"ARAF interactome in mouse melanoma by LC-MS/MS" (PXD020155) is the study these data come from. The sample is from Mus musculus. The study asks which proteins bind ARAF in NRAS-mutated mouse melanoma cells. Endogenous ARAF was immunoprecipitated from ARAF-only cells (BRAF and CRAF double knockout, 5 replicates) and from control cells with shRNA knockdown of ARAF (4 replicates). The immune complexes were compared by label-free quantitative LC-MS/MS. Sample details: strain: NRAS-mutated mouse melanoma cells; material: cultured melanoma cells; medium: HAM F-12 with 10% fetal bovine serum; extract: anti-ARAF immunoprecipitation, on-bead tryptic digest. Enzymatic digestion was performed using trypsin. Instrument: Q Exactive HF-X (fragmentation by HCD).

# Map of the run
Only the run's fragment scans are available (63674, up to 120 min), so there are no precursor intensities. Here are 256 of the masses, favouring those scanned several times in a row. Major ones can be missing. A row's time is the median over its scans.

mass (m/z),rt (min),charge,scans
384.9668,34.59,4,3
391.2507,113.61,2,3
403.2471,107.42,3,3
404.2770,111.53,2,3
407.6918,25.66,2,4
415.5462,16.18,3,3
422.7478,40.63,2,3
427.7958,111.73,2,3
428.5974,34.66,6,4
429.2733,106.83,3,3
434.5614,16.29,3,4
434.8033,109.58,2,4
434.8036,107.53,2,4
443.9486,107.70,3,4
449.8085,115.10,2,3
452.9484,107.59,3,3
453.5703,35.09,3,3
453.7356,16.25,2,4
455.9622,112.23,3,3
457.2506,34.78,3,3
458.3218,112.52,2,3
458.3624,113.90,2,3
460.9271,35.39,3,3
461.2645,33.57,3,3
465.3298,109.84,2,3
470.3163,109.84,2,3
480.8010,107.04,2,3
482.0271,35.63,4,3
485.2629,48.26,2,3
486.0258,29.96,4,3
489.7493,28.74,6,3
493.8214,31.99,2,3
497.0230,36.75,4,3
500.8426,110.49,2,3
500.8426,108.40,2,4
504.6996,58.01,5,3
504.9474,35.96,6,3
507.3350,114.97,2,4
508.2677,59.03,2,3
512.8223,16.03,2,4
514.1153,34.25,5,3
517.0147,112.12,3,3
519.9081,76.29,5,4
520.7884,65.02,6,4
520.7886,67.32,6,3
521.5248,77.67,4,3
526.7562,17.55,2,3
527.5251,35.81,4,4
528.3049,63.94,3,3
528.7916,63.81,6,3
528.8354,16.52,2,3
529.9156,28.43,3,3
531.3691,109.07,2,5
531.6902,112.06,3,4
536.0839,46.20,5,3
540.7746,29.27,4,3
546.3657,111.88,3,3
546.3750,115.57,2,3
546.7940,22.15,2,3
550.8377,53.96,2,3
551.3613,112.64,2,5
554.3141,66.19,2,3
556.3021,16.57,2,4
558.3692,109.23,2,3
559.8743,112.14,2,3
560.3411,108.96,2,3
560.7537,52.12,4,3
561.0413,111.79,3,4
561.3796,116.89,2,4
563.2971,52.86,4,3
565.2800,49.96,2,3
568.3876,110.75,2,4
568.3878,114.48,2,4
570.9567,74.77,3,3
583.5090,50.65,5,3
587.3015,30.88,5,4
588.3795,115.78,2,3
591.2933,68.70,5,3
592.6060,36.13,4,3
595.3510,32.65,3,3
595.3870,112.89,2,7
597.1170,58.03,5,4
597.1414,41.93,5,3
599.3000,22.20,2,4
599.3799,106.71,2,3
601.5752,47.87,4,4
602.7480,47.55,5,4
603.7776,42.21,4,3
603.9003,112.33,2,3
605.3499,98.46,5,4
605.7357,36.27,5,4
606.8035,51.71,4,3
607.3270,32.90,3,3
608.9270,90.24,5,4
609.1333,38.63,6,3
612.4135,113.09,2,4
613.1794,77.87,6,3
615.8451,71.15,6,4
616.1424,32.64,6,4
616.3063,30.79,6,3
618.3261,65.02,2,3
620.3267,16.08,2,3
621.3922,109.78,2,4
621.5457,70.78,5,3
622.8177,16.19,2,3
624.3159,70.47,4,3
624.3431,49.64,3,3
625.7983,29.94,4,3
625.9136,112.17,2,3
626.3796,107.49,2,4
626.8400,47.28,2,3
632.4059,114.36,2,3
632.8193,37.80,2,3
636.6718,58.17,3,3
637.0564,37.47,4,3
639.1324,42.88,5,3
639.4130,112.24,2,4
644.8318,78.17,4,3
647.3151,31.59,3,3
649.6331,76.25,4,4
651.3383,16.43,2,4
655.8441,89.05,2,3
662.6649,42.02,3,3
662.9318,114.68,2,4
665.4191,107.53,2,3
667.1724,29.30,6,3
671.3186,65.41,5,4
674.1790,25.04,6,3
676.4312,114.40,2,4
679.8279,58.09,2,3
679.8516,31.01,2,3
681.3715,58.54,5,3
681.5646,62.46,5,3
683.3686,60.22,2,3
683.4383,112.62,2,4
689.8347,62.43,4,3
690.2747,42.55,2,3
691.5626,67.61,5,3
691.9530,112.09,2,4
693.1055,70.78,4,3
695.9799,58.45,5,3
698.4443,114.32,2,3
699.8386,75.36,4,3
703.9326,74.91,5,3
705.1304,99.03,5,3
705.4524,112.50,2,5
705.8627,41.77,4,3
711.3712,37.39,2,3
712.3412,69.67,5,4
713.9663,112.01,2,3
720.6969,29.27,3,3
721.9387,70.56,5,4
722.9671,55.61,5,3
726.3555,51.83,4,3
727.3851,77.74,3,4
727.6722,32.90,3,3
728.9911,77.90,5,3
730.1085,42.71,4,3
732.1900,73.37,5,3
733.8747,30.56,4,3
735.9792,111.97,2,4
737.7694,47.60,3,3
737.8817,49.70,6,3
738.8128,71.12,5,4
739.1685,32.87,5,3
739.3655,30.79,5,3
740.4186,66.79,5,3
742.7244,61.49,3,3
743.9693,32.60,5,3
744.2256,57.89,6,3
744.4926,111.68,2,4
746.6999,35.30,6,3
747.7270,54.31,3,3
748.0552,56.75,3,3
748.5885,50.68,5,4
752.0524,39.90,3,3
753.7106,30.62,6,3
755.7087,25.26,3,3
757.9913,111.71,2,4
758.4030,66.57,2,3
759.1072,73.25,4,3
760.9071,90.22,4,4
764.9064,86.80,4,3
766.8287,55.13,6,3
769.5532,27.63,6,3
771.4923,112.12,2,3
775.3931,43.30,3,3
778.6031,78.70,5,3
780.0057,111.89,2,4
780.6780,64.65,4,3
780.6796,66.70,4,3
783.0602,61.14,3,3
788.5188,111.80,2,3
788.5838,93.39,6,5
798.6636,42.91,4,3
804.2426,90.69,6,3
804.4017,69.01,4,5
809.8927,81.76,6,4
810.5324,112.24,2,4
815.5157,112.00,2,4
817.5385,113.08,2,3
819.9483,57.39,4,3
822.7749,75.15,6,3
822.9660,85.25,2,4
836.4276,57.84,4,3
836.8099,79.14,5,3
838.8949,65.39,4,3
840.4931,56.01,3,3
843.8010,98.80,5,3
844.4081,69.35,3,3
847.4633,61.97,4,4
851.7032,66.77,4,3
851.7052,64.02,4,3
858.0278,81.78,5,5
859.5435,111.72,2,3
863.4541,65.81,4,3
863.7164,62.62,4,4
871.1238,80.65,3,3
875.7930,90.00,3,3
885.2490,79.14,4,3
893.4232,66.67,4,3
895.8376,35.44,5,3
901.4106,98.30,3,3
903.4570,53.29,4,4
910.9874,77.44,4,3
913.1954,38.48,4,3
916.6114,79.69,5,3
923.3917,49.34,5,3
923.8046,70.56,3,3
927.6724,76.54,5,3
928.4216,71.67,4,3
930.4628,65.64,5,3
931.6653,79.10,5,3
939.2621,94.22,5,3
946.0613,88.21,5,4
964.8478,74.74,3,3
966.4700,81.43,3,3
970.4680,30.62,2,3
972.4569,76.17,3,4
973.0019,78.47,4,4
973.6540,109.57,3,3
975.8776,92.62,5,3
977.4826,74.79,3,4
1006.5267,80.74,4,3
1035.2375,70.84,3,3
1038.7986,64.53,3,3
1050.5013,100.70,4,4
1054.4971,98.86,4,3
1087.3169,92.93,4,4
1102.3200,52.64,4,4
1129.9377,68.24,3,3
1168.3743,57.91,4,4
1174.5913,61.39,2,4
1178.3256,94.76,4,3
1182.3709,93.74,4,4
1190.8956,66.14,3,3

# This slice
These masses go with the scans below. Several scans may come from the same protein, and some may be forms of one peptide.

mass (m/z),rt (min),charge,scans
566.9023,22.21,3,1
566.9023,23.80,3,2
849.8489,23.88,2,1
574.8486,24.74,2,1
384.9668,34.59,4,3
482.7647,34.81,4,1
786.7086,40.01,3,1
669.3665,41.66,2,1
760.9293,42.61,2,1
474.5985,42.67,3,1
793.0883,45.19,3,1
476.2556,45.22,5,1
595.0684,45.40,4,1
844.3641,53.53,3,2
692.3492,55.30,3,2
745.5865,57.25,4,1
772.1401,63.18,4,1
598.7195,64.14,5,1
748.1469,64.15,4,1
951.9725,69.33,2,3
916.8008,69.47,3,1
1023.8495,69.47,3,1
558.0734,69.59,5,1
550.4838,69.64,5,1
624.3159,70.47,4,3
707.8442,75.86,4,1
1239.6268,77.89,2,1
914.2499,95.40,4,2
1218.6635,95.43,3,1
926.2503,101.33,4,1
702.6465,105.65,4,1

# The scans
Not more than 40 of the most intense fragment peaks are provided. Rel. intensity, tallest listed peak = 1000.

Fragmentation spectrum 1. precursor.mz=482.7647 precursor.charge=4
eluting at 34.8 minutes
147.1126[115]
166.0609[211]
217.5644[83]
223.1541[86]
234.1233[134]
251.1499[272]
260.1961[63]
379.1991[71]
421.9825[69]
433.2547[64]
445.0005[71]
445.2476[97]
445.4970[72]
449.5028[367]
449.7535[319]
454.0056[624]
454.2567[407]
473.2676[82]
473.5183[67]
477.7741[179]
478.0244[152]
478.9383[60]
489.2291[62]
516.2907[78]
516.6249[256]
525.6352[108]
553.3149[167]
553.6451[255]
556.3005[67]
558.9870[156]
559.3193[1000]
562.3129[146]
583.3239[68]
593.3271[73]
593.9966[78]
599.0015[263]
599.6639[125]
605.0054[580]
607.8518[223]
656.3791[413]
Candidates, best first:
1) SSLNSQPPTEEKEIKLK, fairly confident, 90%
Fragment ions:
147.1126,y(1)+
260.1961,y(2)+
489.2291,b(5)+
607.8518,y(10)++
656.3791,y(11)++

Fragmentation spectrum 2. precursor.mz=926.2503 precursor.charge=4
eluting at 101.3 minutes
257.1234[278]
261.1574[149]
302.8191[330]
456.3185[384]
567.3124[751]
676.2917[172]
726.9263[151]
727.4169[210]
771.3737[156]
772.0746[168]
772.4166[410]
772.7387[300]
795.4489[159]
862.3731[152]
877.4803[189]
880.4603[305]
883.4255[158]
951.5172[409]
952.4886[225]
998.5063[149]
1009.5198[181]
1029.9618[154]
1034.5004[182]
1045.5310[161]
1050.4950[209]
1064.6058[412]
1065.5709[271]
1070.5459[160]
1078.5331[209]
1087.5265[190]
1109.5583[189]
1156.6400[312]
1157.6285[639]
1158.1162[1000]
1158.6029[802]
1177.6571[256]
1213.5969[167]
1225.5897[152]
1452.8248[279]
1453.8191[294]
Candidates, best first:
1) ANALFLLSLSSAAEPSILC(+47.98)YHPAKPFQSQLPIVK, tentative, 40%
Fragment ions:
257.1234,b(3)+
456.3185,y(4)+
726.9263,y(13)++
772.0746,y(20)+++
795.4489,y(14)++
952.4886,y(16)++
1065.5709,y(18)++
1157.6285,y(20)++

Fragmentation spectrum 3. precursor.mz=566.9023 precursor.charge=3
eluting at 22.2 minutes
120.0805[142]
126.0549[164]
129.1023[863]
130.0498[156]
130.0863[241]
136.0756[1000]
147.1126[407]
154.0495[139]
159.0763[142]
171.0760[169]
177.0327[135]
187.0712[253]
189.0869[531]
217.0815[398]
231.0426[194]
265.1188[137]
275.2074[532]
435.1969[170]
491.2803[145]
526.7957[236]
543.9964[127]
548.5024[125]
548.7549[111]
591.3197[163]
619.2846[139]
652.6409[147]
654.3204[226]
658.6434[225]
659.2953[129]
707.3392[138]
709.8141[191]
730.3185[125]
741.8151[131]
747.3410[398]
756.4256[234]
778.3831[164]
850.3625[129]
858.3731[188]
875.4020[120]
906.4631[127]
Candidates, best first:
1) SEATFEM(+15.99)SM(+15.99)HHTMK, tentative, 40%
2) SEATFEM(+15.99)SMHHTM(+15.99)K, doubtful, 10%
3) SEATFEMSM(+15.99)HHTM(+15.99)K, doubtful, 10%
The doubt is over which residue is modified.
Fragment ions (top candidate):
120.0805,immonium F
129.1023,y(1)-H2O+
130.0863,y(1)-NH3+
147.1126,y(1)+
189.0869,a(2)+
217.0815,b(2)+
435.1969,y(7)-H2O++
709.8141,y(12)-CH4SO++
741.8151,y(12)++

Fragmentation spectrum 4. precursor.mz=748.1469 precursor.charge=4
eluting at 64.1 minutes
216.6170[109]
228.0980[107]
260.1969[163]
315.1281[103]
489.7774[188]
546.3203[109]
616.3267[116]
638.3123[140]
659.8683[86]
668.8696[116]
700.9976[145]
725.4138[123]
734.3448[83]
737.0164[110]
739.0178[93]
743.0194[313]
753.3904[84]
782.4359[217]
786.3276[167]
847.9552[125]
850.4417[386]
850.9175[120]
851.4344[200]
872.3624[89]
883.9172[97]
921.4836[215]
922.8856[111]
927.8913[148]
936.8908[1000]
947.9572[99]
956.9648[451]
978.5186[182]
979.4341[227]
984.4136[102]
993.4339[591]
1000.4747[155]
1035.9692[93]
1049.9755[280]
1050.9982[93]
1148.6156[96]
Candidates, best first:
1) LKNRHSLEISSALNMFNIAPHGPDISK, fairly confident, 90%
Fragment ions:
489.7774,b(8)++
546.3203,b(9)++
616.3267,y(6)+
659.8683,b(12)-H2O++
668.8696,b(12)++
725.4138,b(13)++
753.3904,y(7)+
782.4359,b(14)++
847.9552,b(15)++
850.4417,y(8)+
921.4836,y(9)+
978.5186,b(17)++
1148.6156,y(11)+

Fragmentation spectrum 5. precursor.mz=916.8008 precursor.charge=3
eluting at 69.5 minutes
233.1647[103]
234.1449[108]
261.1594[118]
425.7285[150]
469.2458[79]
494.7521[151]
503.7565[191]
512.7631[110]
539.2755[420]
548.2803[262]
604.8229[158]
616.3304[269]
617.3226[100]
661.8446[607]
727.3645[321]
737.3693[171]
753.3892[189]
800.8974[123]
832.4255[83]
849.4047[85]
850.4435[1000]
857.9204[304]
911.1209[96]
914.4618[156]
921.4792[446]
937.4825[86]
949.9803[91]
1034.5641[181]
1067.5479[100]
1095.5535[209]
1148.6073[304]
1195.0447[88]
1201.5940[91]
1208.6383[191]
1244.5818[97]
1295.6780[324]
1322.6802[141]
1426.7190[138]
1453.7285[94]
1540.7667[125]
Relative to scan 4, the neutral mass is about 241.18 Da lighter. Recurring here: scan 4's y(6)+, y(7)+, y(9)+ and y(11)+. Shifted by that mass, divided by the ion's charge: scan 4's b(9)++ to 425.7285 (b(7)++ here), b(12)++ to 548.2803 (b(10)++ here), b(13)++ to 604.8229 (b(11)++ here), b(14)++ to 661.8446 (b(12)++ here), b(15)++ to 727.3645 (b(13)++ here).
Candidates, best first:
1) NRHSLEISSALNMFNIAPHGPDISK, confident, 99%
Fragment ions:
234.1449,y(2)+
425.7285,b(7)++
469.2458,b(8)++
503.7565,b(9)-H2O++
512.7631,b(9)++
539.2755,b(10)-H2O++
548.2803,b(10)++
604.8229,b(11)++
616.3304,y(6)+
661.8446,b(12)++
727.3645,b(13)++
737.3693,b(6)+
753.3892,y(7)+
800.8974,b(14)++
832.4255,y(8)-H2O+
849.4047,b(15)-NH3++
857.9204,b(15)++
911.1209,precursor-NH3+++
914.4618,b(16)++
921.4792,y(9)+
937.4825,b(8)+
949.9803,b(17)++
1034.5641,y(10)+
1095.5535,b(10)+
1148.6073,y(11)+
1201.5940,b(22)++
1208.6383,b(11)+
1295.6780,y(12)+
1322.6802,b(12)+
1426.7190,y(13)+
1453.7285,b(13)+
1540.7667,y(14)+

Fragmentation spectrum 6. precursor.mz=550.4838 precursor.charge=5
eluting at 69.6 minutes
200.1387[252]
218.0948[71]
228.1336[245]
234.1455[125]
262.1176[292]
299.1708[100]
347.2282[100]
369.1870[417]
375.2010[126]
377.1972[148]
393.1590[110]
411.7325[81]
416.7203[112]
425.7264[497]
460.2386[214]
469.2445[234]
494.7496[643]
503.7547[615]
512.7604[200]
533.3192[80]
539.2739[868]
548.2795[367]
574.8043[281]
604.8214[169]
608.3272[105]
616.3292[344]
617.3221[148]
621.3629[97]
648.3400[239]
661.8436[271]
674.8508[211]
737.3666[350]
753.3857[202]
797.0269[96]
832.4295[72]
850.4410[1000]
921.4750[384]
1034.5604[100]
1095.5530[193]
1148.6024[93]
Same neutral mass as scan 5, at another charge and at about the same time. Recurring here: scan 5's b(11)++, b(12)++, y(2)+, y(6)+, y(7)+, y(9)+, y(10)+ and y(11)+.
Candidates, best first:
1) NRHSLEISSALNMFNIAPHGPDISK, confident, 99%
Fragment ions:
200.1387,int LN-CO
228.1336,int LN
234.1455,y(2)+
262.1176,int FN
299.1708,int ALN
347.2282,y(3)+
369.1870,b(6)++
375.2010,int FNI
377.1972,y(7)++
393.1590,int NMF
416.7203,b(7)-H2O++
425.7264,b(7)++
460.2386,b(8)-H2O++
469.2445,b(8)++
503.7547,b(9)-H2O++
512.7604,b(9)++
539.2739,b(10)-H2O++
548.2795,b(10)++
574.8043,y(11)++
604.8214,b(11)++
608.3272,b(5)+
616.3292,y(6)+
648.3400,y(12)++
661.8436,b(12)++
737.3666,b(6)+
753.3857,y(7)+
921.4750,y(9)+
1034.5604,y(10)+
1095.5530,b(10)+
1148.6024,y(11)+

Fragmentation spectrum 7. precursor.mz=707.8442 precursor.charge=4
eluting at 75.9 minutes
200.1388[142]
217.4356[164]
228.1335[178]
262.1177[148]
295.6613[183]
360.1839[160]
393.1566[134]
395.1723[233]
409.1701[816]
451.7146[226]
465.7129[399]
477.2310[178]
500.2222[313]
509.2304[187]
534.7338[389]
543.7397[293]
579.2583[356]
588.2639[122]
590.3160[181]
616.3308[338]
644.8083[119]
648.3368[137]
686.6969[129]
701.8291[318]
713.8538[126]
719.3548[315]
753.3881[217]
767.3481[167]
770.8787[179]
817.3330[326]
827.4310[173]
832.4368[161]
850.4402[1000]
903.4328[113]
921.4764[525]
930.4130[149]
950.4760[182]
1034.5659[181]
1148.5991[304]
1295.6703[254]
Compared with scan 6, this peptide measures about 79.97 Da heavier. Shared peaks include that scan's y(6)+, y(7)+, y(9)+, y(10)+, y(11)+ and y(12)++. Shifted by that mass, divided by the ion's charge: scan 6's b(6)+ to 817.3330, b(6)++ to 409.1701, b(7)++ to 465.7129, b(8)++ to 509.2304, b(10)++ to 588.2639.
Candidates, best first:
1) NRHS(+79.97)LEISSALNMFNIAPHGPDISK, confident, 98%
Fragment ions:
200.1388,int LN-CO
228.1335,int LN
262.1177,int FN
295.6613,b(5)-H3PO4++
360.1839,b(6)-H3PO4++
393.1566,int NMF
409.1701,b(6)++
465.7129,b(7)++
477.2310,b(4)-H3PO4+
500.2222,b(8)-H2O++
509.2304,b(8)++
543.7397,b(9)-H2O++
579.2583,b(10)-H2O++
588.2639,b(10)++
590.3160,b(5)-H3PO4+
616.3308,y(6)+
644.8083,b(11)++
648.3368,y(12)++
701.8291,b(12)++
713.8538,y(13)++
719.3548,b(6)-H3PO4+
753.3881,y(7)+
767.3481,b(13)++
770.8787,y(14)++
817.3330,b(6)+
827.4310,y(15)++
832.4368,b(7)-H3PO4+
850.4402,y(8)+
921.4764,y(9)+
930.4130,b(7)+
1034.5659,y(10)+
1148.5991,y(11)+
1295.6703,y(12)+

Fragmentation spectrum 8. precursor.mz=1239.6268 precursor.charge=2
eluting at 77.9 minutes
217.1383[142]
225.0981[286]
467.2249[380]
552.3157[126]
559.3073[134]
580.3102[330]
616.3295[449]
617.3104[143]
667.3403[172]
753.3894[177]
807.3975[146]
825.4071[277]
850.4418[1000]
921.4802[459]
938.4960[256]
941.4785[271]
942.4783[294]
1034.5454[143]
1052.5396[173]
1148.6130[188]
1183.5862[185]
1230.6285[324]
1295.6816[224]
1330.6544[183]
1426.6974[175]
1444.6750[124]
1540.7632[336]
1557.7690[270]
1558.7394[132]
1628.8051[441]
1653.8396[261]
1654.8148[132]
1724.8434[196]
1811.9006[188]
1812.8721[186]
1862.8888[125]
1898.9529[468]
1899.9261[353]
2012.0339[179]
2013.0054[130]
Compared with scan 5, the neutral mass is about 270.14 Da lighter. The peaks in common include that scan's y(6)+, y(7)+, y(9)+, y(10)+, y(11)+, y(12)+, y(13)+ and y(14)+. Moved by the same mass: scan 5's b(6)+ to 467.2249 (b(4)+ here), b(8)+ to 667.3403 (b(6)+ here), b(10)+ to 825.4071 (b(8)+ here), b(11)+ to 938.4960 (b(9)+ here), b(12)+ to 1052.5396 (b(10)+ here).
Candidates, best first:
1) HSLEISSALNMFNIAPHGPDISK, confident, 99%
Fragment ions:
225.0981,b(2)+
467.2249,b(4)+
552.3157,a(5)+
559.3073,y(5)+
580.3102,b(5)+
616.3295,y(6)+
667.3403,b(6)+
753.3894,y(7)+
807.3975,b(8)-H2O+
825.4071,b(8)+
850.4418,y(8)+
921.4802,y(9)+
938.4960,b(9)+
941.4785,y(18)-NH3++
1034.5454,y(10)+
1052.5396,b(10)+
1148.6130,y(11)+
1183.5862,b(11)+
1230.6285,precursor-H2O++
1295.6816,y(12)+
1330.6544,b(12)+
1426.6974,y(13)+
1444.6750,b(13)+
1540.7632,y(14)+
1557.7690,b(14)+
1628.8051,b(15)+
1653.8396,y(15)+
1811.9006,y(17)+
1862.8888,b(17)+
1898.9529,y(18)+
2012.0339,y(19)+

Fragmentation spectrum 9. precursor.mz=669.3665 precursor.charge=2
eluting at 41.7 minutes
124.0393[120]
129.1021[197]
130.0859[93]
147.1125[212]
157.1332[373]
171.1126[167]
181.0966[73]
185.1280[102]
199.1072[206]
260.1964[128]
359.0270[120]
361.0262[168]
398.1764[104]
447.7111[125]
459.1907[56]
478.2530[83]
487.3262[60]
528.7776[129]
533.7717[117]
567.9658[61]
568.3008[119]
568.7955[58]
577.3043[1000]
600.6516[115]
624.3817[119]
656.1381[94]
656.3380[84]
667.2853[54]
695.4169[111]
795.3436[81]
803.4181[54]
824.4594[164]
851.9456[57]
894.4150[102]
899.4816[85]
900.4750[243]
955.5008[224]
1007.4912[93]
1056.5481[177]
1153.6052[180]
Candidates, best first:
1) ALPTMEAHQVIK, confident, 99%
Fragment ions:
129.1021,y(1)-H2O+
130.0859,y(1)-NH3+
147.1125,y(1)+
157.1332,a(2)+
171.1126,int PT-CO
181.0966,int PT-H2O
185.1280,b(2)+
199.1072,int PT
260.1964,y(2)+
459.1907,int PTME
478.2530,y(8)++
487.3262,y(4)+
528.7776,y(9)++
568.3008,y(10)-H2O++
568.7955,y(10)-NH3++
577.3043,y(10)++
624.3817,y(5)+
667.2853,int PTMEAH
695.4169,y(6)+
824.4594,y(7)+
955.5008,y(8)+
1056.5481,y(9)+
1153.6052,y(10)+

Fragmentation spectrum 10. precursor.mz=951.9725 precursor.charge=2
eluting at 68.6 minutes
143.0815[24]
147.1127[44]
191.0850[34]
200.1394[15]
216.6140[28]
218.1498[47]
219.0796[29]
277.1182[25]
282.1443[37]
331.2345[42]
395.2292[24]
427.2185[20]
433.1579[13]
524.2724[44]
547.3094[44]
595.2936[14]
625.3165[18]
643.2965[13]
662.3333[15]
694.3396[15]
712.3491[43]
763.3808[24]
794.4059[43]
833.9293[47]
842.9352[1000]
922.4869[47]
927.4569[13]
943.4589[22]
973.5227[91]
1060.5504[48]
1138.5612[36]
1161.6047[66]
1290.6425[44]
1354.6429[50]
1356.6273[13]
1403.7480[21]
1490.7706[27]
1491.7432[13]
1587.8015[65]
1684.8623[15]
Candidates, best first:
1) SMPPSLETSPITDTDLAK, confident, 99%
Fragment ions:
147.1127,y(1)+
191.0850,a(2)+
200.1394,y(2)-H2O+
218.1498,y(2)+
219.0796,b(2)+
282.1443,int PPS
331.2345,y(3)+
395.2292,int PPSL
427.2185,int PSLE
433.1579,int TDTD
524.2724,int PPSLE
547.3094,y(5)+
595.2936,b(6)-H2O+
625.3165,int PPSLET
643.2965,int PITDTD
662.3333,y(6)+
763.3808,y(7)+
794.4059,y(15)++
833.9293,y(16)-H2O++
842.9352,y(16)++
943.4589,precursor-NH3++
973.5227,y(9)+
1060.5504,y(10)+
1161.6047,y(11)+
1290.6425,y(12)+
1356.6273,b(13)+
1490.7706,y(14)+
1587.8015,y(15)+
1684.8623,y(16)+

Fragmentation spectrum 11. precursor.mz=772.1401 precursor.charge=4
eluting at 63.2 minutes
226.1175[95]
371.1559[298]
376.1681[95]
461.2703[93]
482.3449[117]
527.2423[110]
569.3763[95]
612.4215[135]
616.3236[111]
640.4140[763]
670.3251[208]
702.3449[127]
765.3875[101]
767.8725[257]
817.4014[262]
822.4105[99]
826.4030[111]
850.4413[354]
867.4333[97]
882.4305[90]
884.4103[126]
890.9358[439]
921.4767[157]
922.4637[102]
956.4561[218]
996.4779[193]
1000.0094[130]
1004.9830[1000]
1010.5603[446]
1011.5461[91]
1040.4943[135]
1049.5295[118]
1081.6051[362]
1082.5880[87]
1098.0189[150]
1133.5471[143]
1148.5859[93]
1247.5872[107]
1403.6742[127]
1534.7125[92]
Candidates, best first:
1) LKNRHS(+79.97)LEISSALNM(+15.99)FNIAPHGPDISK, tentative, 40%
2) LKNRHSLEIS(+79.97)SALNM(+15.99)FNIAPHGPDISK, doubtful, 10%
3) LKNRHSLEISS(+79.97)ALNM(+15.99)FNIAPHGPDISK, doubtful, 5%
The doubt is over which residue is modified.
Fragment ions (top candidate):
616.3236,y(6)+
765.3875,b(13)++
767.8725,precursor-NH3++++
822.4105,b(14)++
826.4030,y(15)-H2O++
850.4413,y(8)+
921.4767,y(9)+
1040.4943,b(8)-H2O+
1148.5859,y(11)+

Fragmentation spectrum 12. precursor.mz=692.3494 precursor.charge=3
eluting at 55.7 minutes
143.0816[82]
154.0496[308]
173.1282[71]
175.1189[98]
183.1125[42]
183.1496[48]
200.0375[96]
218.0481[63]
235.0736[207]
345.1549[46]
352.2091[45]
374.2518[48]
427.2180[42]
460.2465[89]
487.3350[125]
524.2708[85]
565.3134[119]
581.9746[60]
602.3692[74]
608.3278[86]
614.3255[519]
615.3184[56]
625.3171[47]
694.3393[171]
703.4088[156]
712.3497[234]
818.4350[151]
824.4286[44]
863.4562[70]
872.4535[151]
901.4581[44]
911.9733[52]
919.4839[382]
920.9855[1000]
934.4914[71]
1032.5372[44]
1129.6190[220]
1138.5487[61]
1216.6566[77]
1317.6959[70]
Candidates, best first:
1) SM(+15.99)PPSLETSPITDTDLAKR, confident, 99%
Fragment ions:
175.1189,y(1)+
235.0736,b(2)+
352.2091,y(6)++
374.2518,y(3)+
427.2180,int PSLE
460.2465,y(8)++
487.3350,y(4)+
524.2708,int PPSLE
565.3134,y(10)++
581.9746,y(16)+++
602.3692,y(5)+
614.3255,y(17)+++
625.3171,int PPSLET
694.3393,b(7)-CH4SO+
703.4088,y(6)+
818.4350,y(7)+
863.4562,y(16)-H2O++
872.4535,y(16)++
911.9733,y(17)-H2O++
919.4839,y(8)+
920.9855,y(17)++
1129.6190,y(10)+
1138.5487,b(11)-H2O+
1216.6566,y(11)+
1317.6959,y(12)+

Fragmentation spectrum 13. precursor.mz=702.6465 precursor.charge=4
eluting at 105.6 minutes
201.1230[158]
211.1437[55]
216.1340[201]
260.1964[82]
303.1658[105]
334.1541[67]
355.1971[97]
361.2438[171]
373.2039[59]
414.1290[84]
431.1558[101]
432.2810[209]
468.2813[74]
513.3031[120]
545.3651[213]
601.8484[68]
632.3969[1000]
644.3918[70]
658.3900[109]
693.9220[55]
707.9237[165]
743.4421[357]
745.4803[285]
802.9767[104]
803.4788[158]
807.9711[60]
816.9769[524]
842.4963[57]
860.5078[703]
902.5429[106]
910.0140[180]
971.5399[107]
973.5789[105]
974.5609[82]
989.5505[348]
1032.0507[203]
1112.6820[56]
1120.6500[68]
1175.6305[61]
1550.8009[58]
Candidates, best first:
1) SKSPLPLTLQHLVAFWEDISLATIK, confident, 99%
Fragment ions:
201.1230,int IS
211.1437,int PL
216.1340,b(2)+
260.1964,y(2)+
303.1658,b(3)+
334.1541,int FW
361.2438,y(3)+
431.1558,int WED
432.2810,y(4)+
513.3031,b(5)+
545.3651,y(5)+
601.8484,b(11)++
632.3969,y(6)+
658.3900,b(12)++
707.9237,b(13)++
743.4421,b(14)++
745.4803,y(7)+
807.9711,b(15)-H2O++
816.9769,b(15)++
842.4963,y(8)-H2O+
860.5078,y(8)+
910.0140,b(16)++
971.5399,y(9)-H2O+
989.5505,y(9)+
1032.0507,b(18)++
1175.6305,y(10)+

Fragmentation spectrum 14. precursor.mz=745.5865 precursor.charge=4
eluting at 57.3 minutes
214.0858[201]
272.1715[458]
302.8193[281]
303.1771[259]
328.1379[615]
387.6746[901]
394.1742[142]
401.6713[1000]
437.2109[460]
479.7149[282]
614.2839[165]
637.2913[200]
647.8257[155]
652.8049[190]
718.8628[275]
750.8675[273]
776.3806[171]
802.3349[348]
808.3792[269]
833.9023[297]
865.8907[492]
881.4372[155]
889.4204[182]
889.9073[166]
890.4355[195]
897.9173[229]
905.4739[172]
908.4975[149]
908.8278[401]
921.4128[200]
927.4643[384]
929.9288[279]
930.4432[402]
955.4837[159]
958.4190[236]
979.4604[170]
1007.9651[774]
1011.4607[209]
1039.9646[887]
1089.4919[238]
Candidates, best first:
1) HHHENFVGYQDDNLFQDEM(+15.99)RYLR, fairly confident, 90%
Fragment ions:
328.1379,b(5)++
394.1742,b(3)-H2O+
401.6713,b(6)++
479.7149,b(8)++
637.2913,y(9)++
718.8628,y(11)-CH4SO++
750.8675,y(11)++
776.3806,y(12)-CH4SO++
802.3349,b(6)+
808.3792,y(12)++
865.8907,y(13)++
897.9173,y(14)-CH4SO++
921.4128,y(14)-NH3++
929.9288,y(14)++
958.4190,b(8)+
1007.9651,y(16)-CH4SO++
1011.4607,y(15)++
1039.9646,y(16)++
1089.4919,y(17)++

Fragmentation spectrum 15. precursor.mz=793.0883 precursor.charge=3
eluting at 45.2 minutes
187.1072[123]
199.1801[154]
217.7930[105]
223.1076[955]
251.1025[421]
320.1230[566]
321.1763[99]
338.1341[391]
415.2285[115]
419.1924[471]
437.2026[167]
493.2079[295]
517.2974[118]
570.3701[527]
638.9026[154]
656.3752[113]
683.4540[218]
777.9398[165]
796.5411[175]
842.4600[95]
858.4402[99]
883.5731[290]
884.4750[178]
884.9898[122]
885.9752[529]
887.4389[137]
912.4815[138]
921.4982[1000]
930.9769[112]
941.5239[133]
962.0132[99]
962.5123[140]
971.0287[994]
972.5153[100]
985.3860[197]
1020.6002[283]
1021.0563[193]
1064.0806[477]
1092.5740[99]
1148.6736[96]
Candidates, best first:
1) SYSVVASEYDKQHSILPARVK, confident, 99%
Fragment ions:
187.1072,int SV
223.1076,a(2)+
251.1025,b(2)+
320.1230,b(3)-H2O+
338.1341,b(3)+
419.1924,b(4)-H2O+
437.2026,b(4)+
570.3701,y(5)+
638.9026,y(11)++
683.4540,y(6)+
777.9398,y(13)++
796.5411,y(7)+
842.4600,y(14)++
883.5731,y(8)+
885.9752,y(15)++
912.4815,y(16)-H2O++
921.4982,y(16)++
962.0132,y(17)-H2O++
962.5123,y(17)-NH3++
971.0287,y(17)++
1064.0806,y(19)++

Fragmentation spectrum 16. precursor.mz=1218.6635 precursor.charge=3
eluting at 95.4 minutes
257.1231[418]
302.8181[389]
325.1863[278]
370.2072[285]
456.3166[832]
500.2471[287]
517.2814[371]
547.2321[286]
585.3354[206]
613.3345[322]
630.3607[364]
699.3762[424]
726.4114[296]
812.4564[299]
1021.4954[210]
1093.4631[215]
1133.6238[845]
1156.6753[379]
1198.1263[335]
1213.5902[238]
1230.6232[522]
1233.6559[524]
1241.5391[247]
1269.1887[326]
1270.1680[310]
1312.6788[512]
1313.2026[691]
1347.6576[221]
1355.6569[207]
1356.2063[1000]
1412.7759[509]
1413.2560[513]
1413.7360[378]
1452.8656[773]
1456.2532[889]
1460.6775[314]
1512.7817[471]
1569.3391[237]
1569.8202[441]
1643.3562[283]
Candidates, best first:
1) ANALFLLSLSSAAEPSILCYHPAKPFQSQLPIVK, fairly confident, 90%
Fragment ions:
257.1231,b(3)+
370.2072,b(4)+
456.3166,y(4)+
500.2471,b(5)-NH3+
517.2814,b(5)+
613.3345,b(6)-NH3+
630.3607,b(6)+
726.4114,b(7)-NH3+
812.4564,b(8)-H2O+
1133.6238,y(20)++
1156.6753,y(10)+
1198.1263,y(21)++
1233.6559,y(22)++
1269.1887,y(23)++
1312.6788,y(24)++
1356.2063,y(25)++
1412.7759,y(26)++
1452.8656,y(13)+
1456.2532,y(27)++
1569.3391,y(29)++

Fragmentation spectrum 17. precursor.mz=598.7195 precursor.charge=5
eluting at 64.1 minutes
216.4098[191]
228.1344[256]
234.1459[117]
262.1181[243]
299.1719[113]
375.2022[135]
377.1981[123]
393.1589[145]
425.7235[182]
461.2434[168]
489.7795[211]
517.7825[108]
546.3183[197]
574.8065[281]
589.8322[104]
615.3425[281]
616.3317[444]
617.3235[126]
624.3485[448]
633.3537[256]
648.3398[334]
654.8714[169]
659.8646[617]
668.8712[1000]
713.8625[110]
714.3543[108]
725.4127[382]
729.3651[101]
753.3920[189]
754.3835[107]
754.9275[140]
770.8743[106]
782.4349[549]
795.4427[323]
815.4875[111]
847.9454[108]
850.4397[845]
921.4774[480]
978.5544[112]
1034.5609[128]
The same neutral mass as scan 4, in a different charge state and at about the same time. The peaks in common include that scan's b(12)++, b(13)++, b(14)++, b(15)++, y(6)+, y(7)+, y(8)+ and y(9)+.
Candidates, best first:
1) LKNRHSLEISSALNMFNIAPHGPDISK, confident, 99%
Fragment ions:
228.1344,int LN
234.1459,y(2)+
262.1181,int FN
299.1719,int ALN
375.2022,int FNI
377.1981,y(7)++
393.1589,int NMF
425.7235,y(8)++
461.2434,y(9)++
489.7795,b(8)++
517.7825,y(10)++
546.3183,b(9)++
574.8065,y(11)++
589.8322,b(10)++
616.3317,y(6)+
624.3485,b(11)-H2O++
633.3537,b(11)++
648.3398,y(12)++
659.8646,b(12)-H2O++
668.8712,b(12)++
713.8625,y(13)++
714.3543,y(20)+++
725.4127,b(13)++
753.3920,y(7)+
770.8743,y(14)++
782.4349,b(14)++
847.9454,b(15)++
850.4397,y(8)+
921.4774,y(9)+
978.5544,b(8)+
1034.5609,y(10)+

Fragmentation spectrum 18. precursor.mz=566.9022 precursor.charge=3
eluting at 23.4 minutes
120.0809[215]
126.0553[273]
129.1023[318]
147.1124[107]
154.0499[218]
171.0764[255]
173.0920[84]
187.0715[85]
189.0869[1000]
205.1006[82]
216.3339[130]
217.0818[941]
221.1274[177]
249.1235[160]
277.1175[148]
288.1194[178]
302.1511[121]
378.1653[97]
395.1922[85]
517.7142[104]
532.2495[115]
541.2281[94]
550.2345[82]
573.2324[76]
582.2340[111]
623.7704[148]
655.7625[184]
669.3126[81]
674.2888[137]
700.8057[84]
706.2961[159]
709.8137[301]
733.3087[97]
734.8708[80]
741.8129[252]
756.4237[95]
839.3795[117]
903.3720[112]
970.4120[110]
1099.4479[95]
Candidates, best first:
1) SEATFEMSM(+15.99)HHTM(+15.99)K, fairly confident, 90%
2) SEATFEM(+15.99)SMHHTM(+15.99)K, doubtful, 10%
The doubt is over which residue is modified.
Fragment ions (top candidate):
120.0809,immonium F
129.1023,y(1)-H2O+
147.1124,y(1)+
173.0920,int AT
189.0869,a(2)+
217.0818,b(2)+
221.1274,int TF-CO
249.1235,int TF
277.1175,y(2)-NH3+
288.1194,b(3)+
378.1653,y(3)-NH3+
395.1922,y(3)+
517.7142,y(8)++
532.2495,y(4)+
550.2345,y(9)-CH4SO++
573.2324,y(9)-H2O++
582.2340,y(9)++
623.7704,y(10)-CH4SO++
655.7625,y(10)++
669.3126,y(5)+
674.2888,y(11)-CH4SO++
706.2961,y(11)++
709.8137,y(12)-CH4SO++
733.3087,y(12)-NH3++
741.8129,y(12)++
839.3795,y(7)-CH4SO+
903.3720,y(7)+

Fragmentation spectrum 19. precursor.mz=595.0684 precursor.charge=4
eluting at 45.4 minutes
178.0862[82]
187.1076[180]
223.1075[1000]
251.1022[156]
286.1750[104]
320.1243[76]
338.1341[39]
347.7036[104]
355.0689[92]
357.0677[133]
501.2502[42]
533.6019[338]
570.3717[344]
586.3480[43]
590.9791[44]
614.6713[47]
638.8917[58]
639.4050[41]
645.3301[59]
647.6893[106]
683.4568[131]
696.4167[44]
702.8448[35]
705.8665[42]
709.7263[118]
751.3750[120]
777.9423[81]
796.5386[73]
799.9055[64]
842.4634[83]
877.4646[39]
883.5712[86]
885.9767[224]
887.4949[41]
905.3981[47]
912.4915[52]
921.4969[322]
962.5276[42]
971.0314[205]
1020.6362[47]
The same neutral mass as scan 15, in a different charge state and at about the same time. Recurring here: scan 15's y(7)+, y(8)+, y(11)++, y(13)++, y(14)++, y(15)++, y(16)++ and y(17)++.
Candidates, best first:
1) SYSVVASEYDKQHSILPARVK, confident, 99%
Fragment ions:
187.1076,int SV
223.1075,a(2)+
251.1022,b(2)+
286.1750,int SVV
320.1243,b(3)-H2O+
338.1341,b(3)+
570.3717,y(5)+
614.6713,y(16)+++
638.8917,y(11)++
647.6893,y(17)+++
683.4568,y(6)+
696.4167,y(12)++
709.7263,y(19)+++
777.9423,y(13)++
796.5386,y(7)+
842.4634,y(14)++
877.4646,y(15)-NH3++
883.5712,y(8)+
885.9767,y(15)++
912.4915,y(16)-H2O++
921.4969,y(16)++
962.5276,y(17)-NH3++
971.0314,y(17)++
1020.6362,y(9)+

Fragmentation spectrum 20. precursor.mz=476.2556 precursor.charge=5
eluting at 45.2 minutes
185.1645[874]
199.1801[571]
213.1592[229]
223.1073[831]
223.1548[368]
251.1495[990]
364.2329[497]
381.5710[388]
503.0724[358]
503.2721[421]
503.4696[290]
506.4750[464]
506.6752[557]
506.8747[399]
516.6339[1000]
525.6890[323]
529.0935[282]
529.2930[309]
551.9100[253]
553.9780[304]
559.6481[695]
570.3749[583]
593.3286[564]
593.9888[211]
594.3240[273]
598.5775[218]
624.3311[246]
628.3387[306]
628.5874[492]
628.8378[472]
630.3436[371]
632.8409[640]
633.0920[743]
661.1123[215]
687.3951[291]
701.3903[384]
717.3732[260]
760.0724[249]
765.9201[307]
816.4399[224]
Candidates, best first:
1) SYSVVASEYDKQHSILPARVK, tentative, 60%
Fragment ions:
223.1073,a(2)+
570.3749,y(5)+
687.3951,y(12)-H2O++

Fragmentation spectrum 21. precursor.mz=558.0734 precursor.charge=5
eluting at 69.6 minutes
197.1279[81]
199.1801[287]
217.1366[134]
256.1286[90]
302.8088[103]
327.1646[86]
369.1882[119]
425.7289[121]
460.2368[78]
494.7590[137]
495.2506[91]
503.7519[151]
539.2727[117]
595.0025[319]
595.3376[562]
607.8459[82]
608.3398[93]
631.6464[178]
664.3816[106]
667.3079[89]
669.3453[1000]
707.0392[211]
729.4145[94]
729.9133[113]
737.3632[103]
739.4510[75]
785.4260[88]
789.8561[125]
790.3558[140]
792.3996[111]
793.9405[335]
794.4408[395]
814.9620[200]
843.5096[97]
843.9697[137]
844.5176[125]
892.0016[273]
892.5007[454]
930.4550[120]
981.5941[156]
Candidates, best first: none found

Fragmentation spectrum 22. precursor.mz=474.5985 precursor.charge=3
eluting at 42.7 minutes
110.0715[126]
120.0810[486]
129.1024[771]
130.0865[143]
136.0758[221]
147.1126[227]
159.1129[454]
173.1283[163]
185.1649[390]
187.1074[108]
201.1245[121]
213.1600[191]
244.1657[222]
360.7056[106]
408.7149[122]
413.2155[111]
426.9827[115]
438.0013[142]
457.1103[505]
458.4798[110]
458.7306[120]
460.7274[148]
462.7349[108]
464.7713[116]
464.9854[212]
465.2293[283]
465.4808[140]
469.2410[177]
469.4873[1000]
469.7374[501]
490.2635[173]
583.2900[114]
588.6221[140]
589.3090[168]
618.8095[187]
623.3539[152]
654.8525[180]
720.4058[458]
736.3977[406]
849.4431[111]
Candidates, best first:
1) LSMLKEPPLHEK, confident, 99%
Fragment ions:
110.0715,immonium H
129.1024,y(1)-H2O+
130.0865,y(1)-NH3+
147.1126,y(1)+
173.1283,a(2)+
201.1245,b(2)+
360.7056,y(6)++
413.2155,y(3)+
623.3539,y(5)+
654.8525,y(11)++
720.4058,y(6)+
849.4431,y(7)+

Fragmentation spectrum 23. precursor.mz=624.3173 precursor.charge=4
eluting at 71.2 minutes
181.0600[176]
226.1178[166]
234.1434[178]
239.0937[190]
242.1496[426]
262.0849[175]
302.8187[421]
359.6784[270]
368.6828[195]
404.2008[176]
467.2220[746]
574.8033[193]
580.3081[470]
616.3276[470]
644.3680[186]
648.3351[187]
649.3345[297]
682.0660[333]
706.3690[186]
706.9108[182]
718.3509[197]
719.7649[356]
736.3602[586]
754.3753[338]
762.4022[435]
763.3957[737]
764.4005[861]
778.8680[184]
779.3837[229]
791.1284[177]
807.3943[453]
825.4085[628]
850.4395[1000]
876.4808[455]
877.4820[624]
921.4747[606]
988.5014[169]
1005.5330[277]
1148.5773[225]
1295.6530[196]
Compared with scan 8, this peptide measures about 16.00 Da heavier. The peaks in common include that scan's b(4)+, b(5)+, b(8)+, y(6)+, y(8)+, y(9)+ and y(12)+.
Candidates, best first:
1) HSLEISSALNM(+15.99)FNIAPHGPDISK, confident, 99%
Fragment ions:
234.1434,y(2)+
262.0849,int NM(+15.99)
368.6828,b(7)-H2O++
404.2008,b(8)-H2O++
467.2220,b(4)+
574.8033,y(11)++
580.3081,b(5)+
616.3276,y(6)+
648.3351,y(12)++
649.3345,b(6)-H2O+
736.3602,b(7)-H2O+
754.3753,b(7)+
778.8680,y(14)++
807.3943,b(8)-H2O+
825.4085,b(8)+
850.4395,y(8)+
921.4747,y(9)+
1295.6530,y(12)+

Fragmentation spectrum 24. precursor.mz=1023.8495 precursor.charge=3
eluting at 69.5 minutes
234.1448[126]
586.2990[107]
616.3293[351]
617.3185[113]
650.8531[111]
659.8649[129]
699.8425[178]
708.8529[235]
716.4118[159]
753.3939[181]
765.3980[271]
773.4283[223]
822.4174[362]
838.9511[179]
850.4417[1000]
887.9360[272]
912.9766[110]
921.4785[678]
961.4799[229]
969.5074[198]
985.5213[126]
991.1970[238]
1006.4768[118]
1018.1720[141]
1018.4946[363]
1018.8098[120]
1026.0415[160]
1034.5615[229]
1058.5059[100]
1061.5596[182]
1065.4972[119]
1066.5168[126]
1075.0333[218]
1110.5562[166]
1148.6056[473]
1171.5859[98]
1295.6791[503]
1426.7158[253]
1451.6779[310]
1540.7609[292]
Against scan 17, the neutral mass is about 79.97 Da heavier. The peaks in common include that scan's y(2)+, y(6)+, y(7)+, y(8)+, y(9)+ and y(10)+. Moved by the same mass, divided by the ion's charge: that scan's b(8)+ to 1058.5059, b(9)++ to 586.2990, b(12)++ to 708.8529, b(13)++ to 765.3980, b(14)++ to 822.4174.
Candidates, best first:
1) LKNRHS(+79.97)LEISSALNMFNIAPHGPDISK, fairly confident, 85%
Fragment ions:
234.1448,y(2)+
586.2990,b(9)++
616.3293,y(6)+
659.8649,b(12)-H3PO4++
699.8425,b(12)-H2O++
708.8529,b(12)++
716.4118,b(13)-H3PO4++
753.3939,y(7)+
765.3980,b(13)++
773.4283,b(14)-H3PO4++
822.4174,b(14)++
838.9511,b(15)-H3PO4++
850.4417,y(8)+
887.9360,b(15)++
921.4785,y(9)+
961.4799,b(16)++
969.5074,b(17)-H3PO4++
991.1970,precursor-H3PO4+++
1018.1720,precursor-NH3+++
1018.4946,b(17)++
1026.0415,b(18)-H3PO4++
1034.5615,y(10)+
1058.5059,b(8)+
1061.5596,b(19)-H3PO4++
1066.5168,b(18)-NH3++
1075.0333,b(18)++
1110.5562,b(19)++
1148.6056,y(11)+
1295.6791,y(12)+
1426.7158,y(13)+
1540.7609,y(14)+

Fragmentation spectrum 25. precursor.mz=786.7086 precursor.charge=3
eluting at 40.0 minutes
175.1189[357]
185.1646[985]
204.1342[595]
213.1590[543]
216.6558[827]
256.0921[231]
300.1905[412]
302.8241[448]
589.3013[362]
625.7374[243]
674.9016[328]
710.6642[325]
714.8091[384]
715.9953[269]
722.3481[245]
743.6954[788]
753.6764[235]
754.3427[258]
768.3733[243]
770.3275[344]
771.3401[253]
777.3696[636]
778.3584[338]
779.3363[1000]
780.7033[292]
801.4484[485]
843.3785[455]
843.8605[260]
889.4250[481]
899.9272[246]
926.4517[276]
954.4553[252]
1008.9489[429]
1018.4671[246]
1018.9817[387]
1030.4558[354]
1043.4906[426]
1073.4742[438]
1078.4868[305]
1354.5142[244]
Candidates, best first:
1) VLSMLKEPPLHEKC(+305.07)EDGK, doubtful, 35%
Fragment ions:
185.1646,a(2)+
204.1342,y(2)+
213.1590,b(2)+
300.1905,b(3)+
625.7374,y(8)++
770.3275,y(11)-H2O++
779.3363,y(11)++
780.7033,precursor-H2O+++
801.4484,b(7)+
843.8605,y(12)++
1073.4742,y(16)++

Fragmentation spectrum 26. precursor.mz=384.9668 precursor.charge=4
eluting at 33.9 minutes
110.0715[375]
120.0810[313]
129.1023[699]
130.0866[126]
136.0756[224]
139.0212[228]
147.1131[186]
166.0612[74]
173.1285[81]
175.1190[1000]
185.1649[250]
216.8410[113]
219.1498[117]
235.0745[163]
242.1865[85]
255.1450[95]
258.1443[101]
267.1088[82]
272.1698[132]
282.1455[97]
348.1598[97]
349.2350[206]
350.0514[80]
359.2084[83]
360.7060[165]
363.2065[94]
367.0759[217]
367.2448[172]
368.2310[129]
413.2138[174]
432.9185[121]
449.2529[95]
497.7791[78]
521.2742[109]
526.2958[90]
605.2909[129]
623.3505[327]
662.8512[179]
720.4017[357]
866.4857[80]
Compared with scan 22, the neutral mass is about 115.06 Da heavier. The peaks in common include scan 22's y(1)+, y(3)+, y(5)+, y(6)+ and y(6)++.
Candidates, best first:
1) VLSM(+15.99)LKEPPLHEK, confident, 99%
Fragment ions:
110.0715,immonium H
129.1023,y(1)-H2O+
130.0866,y(1)-NH3+
147.1131,y(1)+
185.1649,a(2)+
258.1443,y(2)-H2O+
348.1598,int LSM(+15.99)
360.7060,y(6)++
413.2138,y(3)+
526.2958,y(4)+
623.3505,y(5)+
662.8512,y(11)++
720.4017,y(6)+

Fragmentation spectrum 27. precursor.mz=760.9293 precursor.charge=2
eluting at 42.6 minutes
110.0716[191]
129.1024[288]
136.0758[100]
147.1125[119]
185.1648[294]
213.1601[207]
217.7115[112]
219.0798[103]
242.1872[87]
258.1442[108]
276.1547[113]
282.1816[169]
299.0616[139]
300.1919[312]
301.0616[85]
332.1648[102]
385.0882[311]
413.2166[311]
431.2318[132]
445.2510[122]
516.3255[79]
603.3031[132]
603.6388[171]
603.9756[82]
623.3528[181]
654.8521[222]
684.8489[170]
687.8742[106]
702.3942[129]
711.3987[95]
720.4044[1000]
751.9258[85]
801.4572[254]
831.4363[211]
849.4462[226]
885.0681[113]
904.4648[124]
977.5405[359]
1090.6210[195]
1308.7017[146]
Against scan 26, this peptide measures about 15.99 Da lighter. Shared peaks include scan 26's y(1)+, y(3)+, y(5)+ and y(6)+. Moved by the same mass, divided by the ion's charge: that scan's y(11)++ to 654.8521.
Candidates, best first:
1) VLSMLKEPPLHEK, confident, 99%
Fragment ions:
110.0716,immonium H
129.1024,y(1)-H2O+
147.1125,y(1)+
185.1648,a(2)+
213.1601,b(2)+
219.0798,int SM
242.1872,int LK
258.1442,y(2)-H2O+
276.1547,y(2)+
282.1816,b(3)-H2O+
300.1919,b(3)+
332.1648,int LSM
413.2166,y(3)+
431.2318,b(4)+
445.2510,int LSML
623.3528,y(5)+
654.8521,y(11)++
687.8742,b(12)++
702.3942,y(6)-H2O+
711.3987,y(12)++
720.4044,y(6)+
751.9258,precursor-H2O++
801.4572,b(7)+
831.4363,y(7)-H2O+
849.4462,y(7)+
977.5405,y(8)+
1090.6210,y(9)+
1308.7017,y(11)+

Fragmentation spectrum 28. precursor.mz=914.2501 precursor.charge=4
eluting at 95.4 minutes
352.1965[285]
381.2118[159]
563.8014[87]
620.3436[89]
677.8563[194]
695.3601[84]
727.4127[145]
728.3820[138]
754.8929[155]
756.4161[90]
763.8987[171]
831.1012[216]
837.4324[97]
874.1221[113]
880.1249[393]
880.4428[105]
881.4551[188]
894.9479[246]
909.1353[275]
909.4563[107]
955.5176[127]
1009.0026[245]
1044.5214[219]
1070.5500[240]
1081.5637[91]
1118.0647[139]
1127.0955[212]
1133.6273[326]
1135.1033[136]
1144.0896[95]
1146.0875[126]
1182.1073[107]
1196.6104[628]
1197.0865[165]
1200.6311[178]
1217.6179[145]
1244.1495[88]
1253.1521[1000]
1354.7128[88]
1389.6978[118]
Candidates, best first:
1) ANALFLLSLSSAAEPSILCYHPAKPFQSQLPIVK, tentative, 60%
Fragment ions:
352.1965,b(4)-H2O+
1133.6273,y(20)++

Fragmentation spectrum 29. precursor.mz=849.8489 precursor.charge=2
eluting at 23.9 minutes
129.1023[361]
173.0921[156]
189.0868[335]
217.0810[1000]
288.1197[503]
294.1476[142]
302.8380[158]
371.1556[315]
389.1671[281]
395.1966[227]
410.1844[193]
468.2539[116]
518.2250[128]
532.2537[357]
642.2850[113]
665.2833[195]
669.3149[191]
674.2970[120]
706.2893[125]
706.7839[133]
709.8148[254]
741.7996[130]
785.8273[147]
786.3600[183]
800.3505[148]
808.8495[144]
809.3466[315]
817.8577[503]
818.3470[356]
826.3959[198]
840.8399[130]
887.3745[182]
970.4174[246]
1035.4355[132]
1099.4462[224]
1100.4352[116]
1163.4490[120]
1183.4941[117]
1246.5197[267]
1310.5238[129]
The same neutral mass as scan 18, in a different charge state and at about the same time. A modification may sit on another residue here, which would move the fragments between the two sites. Shared peaks include that scan's b(2)+, b(3)+, y(3)+, y(4)+, y(5)+, y(11)++ and y(12)++.
Candidates, best first:
1) SEATFEM(+15.99)SMHHTM(+15.99)K, confident, 99%
Fragment ions:
129.1023,y(1)-H2O+
173.0921,int AT
189.0868,a(2)+
217.0810,b(2)+
288.1197,b(3)+
294.1476,y(2)+
371.1556,b(4)-H2O+
389.1671,b(4)+
395.1966,y(3)+
468.2539,y(4)-CH4SO+
518.2250,b(5)-H2O+
532.2537,y(4)+
665.2833,b(6)+
669.3149,y(5)+
674.2970,y(11)-CH4SO++
706.2893,y(11)++
709.8148,y(12)-CH4SO++
741.7996,y(12)++
800.3505,y(6)+
840.8399,precursor-H2O++
887.3745,y(7)+
970.4174,y(8)-CH4SO+
1163.4490,y(9)+
1310.5238,y(10)+

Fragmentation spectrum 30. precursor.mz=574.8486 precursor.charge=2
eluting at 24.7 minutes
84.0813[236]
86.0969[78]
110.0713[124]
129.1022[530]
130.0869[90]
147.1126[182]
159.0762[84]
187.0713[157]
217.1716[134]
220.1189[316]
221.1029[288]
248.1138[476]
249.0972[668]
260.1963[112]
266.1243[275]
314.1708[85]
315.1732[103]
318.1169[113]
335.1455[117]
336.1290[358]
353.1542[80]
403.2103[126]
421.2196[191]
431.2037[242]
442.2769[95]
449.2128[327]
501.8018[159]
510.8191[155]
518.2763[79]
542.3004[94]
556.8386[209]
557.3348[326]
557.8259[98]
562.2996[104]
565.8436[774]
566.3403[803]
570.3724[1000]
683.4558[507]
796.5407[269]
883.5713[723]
Relative to scan 15, this peptide measures about 1228.56 Da lighter. The peaks in common include that scan's y(5)+, y(6)+, y(7)+ and y(8)+.
Candidates, best first:
1) QHSILPARVK, confident, 99%
Fragment ions:
84.0813,immonium K-NH3
86.0969,immonium L/I
110.0713,immonium H
129.1022,y(1)-H2O+
130.0869,y(1)-NH3+
147.1126,y(1)+
248.1138,b(2)-H2O+
249.0972,b(2)-NH3+
266.1243,b(2)+
335.1455,b(3)-H2O+
336.1290,b(3)-NH3+
353.1542,b(3)+
449.2128,b(4)-NH3+
510.8191,y(9)++
562.2996,b(5)-NH3+
565.8436,precursor-H2O++
566.3403,precursor-NH3++
570.3724,y(5)+
683.4558,y(6)+
796.5407,y(7)+
883.5713,y(8)+

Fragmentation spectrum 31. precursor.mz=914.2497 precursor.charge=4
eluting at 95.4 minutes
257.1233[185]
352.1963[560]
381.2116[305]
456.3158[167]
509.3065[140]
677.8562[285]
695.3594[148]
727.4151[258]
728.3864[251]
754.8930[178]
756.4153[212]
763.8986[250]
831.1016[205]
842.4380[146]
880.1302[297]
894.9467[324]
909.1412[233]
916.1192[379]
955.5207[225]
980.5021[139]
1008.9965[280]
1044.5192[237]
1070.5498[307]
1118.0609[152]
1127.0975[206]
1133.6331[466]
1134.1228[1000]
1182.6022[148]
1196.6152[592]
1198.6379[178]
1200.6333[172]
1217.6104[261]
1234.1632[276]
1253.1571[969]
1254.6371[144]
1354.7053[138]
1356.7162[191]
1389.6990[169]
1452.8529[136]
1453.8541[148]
The same neutral mass as scan 16, in a different charge state and at about the same time. The peaks in common include that scan's b(3)+, y(4)+, y(13)+ and y(20)++.
Candidates, best first:
1) ANALFLLSLSSAAEPSILCYHPAKPFQSQLPIVK, tentative, 60%
Fragment ions:
257.1233,b(3)+
352.1963,b(4)-H2O+
456.3158,y(4)+
1133.6331,y(20)++
1452.8529,y(13)+
1453.8541,y(13)+ isotope

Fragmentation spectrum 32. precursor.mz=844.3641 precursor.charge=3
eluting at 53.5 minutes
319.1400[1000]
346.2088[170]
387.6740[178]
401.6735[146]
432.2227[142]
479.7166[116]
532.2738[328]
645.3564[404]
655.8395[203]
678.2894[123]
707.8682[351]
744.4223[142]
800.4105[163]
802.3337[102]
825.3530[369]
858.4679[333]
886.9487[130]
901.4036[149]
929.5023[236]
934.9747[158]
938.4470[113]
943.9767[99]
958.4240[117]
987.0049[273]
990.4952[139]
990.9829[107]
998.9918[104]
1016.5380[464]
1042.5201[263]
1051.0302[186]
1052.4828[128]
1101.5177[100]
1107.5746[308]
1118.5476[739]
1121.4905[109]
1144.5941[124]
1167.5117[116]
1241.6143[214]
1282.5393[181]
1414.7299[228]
Relative to scan 14, this peptide measures about 448.25 Da lighter. Shared peaks include scan 14's b(6)+, b(6)++, b(8)+ and b(8)++.
Candidates, best first:
1) HHHENFVGYQDDNLFQDEMR, confident, 99%
Fragment ions:
401.6735,b(6)++
479.7166,b(8)++
678.2894,y(5)+
802.3337,b(6)+
825.3530,y(6)+
901.4036,b(7)+
938.4470,y(7)+
958.4240,b(8)+
1052.4828,y(8)+
1121.4905,b(9)+
1167.5117,y(9)+
1282.5393,y(10)+

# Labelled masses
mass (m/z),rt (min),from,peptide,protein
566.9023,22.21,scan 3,SEATFEM(+15.99)SM(+15.99)HHTMK (only a guess),"Mycbp2, if the peptide is right"
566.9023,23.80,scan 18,SEATFEMSM(+15.99)HHTM(+15.99)K (site uncertain),Mycbp2
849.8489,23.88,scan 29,SEATFEM(+15.99)SMHHTM(+15.99)K,Mycbp2
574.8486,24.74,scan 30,QHSILPARVK,Mycbp2
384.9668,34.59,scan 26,VLSM(+15.99)LKEPPLHEK,Mycbp2
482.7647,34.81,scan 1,SSLNSQPPTEEKEIKLK,Mycbp2
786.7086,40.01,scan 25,VLSMLKEPPLHEKC(+305.07)EDGK (only a guess),"Mycbp2, if the peptide is right"
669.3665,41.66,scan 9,ALPTMEAHQVIK,Mycbp2
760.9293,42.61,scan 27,VLSMLKEPPLHEK,Mycbp2
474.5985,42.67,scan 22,LSMLKEPPLHEK,Mycbp2
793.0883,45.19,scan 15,SYSVVASEYDKQHSILPARVK,Mycbp2
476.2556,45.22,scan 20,SYSVVASEYDKQHSILPARVK (uncertain),"Mycbp2, if the peptide is right"
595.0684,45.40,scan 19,SYSVVASEYDKQHSILPARVK,Mycbp2
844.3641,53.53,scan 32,HHHENFVGYQDDNLFQDEMR,Mycbp2
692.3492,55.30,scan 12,SM(+15.99)PPSLETSPITDTDLAKR,Mycbp2
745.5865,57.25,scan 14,HHHENFVGYQDDNLFQDEM(+15.99)RYLR,Mycbp2
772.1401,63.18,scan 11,LKNRHS(+79.97)LEISSALNM(+15.99)FNIAPHGPDISK (only a guess),"Mycbp2, if the peptide is right"
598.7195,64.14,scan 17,LKNRHSLEISSALNMFNIAPHGPDISK,Mycbp2
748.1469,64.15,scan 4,LKNRHSLEISSALNMFNIAPHGPDISK,Mycbp2
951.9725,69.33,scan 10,SMPPSLETSPITDTDLAK,Mycbp2
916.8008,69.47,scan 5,NRHSLEISSALNMFNIAPHGPDISK,Mycbp2
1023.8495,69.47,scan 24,LKNRHS(+79.97)LEISSALNMFNIAPHGPDISK,Mycbp2
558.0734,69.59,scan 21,unknown,-
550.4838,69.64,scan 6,NRHSLEISSALNMFNIAPHGPDISK,Mycbp2
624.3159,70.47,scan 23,HSLEISSALNM(+15.99)FNIAPHGPDISK,Mycbp2
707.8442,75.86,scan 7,NRHS(+79.97)LEISSALNMFNIAPHGPDISK,Mycbp2
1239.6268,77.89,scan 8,HSLEISSALNMFNIAPHGPDISK,Mycbp2
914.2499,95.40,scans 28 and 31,ANALFLLSLSSAAEPSILCYHPAKPFQSQLPIVK (uncertain),"Mycbp2, if the peptide is right"
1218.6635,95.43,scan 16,ANALFLLSLSSAAEPSILCYHPAKPFQSQLPIVK,Mycbp2
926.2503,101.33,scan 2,ANALFLLSLSSAAEPSILC(+47.98)YHPAKPFQSQLPIVK (only a guess),"Mycbp2, if the peptide is right"
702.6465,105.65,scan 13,SKSPLPLTLQHLVAFWEDISLATIK,Mycbp2

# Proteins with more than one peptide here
- Scans 1, 4, 5, 6, 7, 8, 9, 10, 12, 13, 14, 15, 16, 17, 18, 19, 22, 23, 24, 26, 27, 29, 30 and 32: 16 peptides of E3 ubiquitin-protein ligase MYCBP2 (Mycbp2, Q7TPH6). These scans cover residues 3142-3183, 3192-3204, 3210-3248, 3406-3451, 3473-3495, 3524-3542 and 3548-3568 of its 4749 residues. Scans 2, 3, 11, 20, 25, 28 and 31 may belong here too.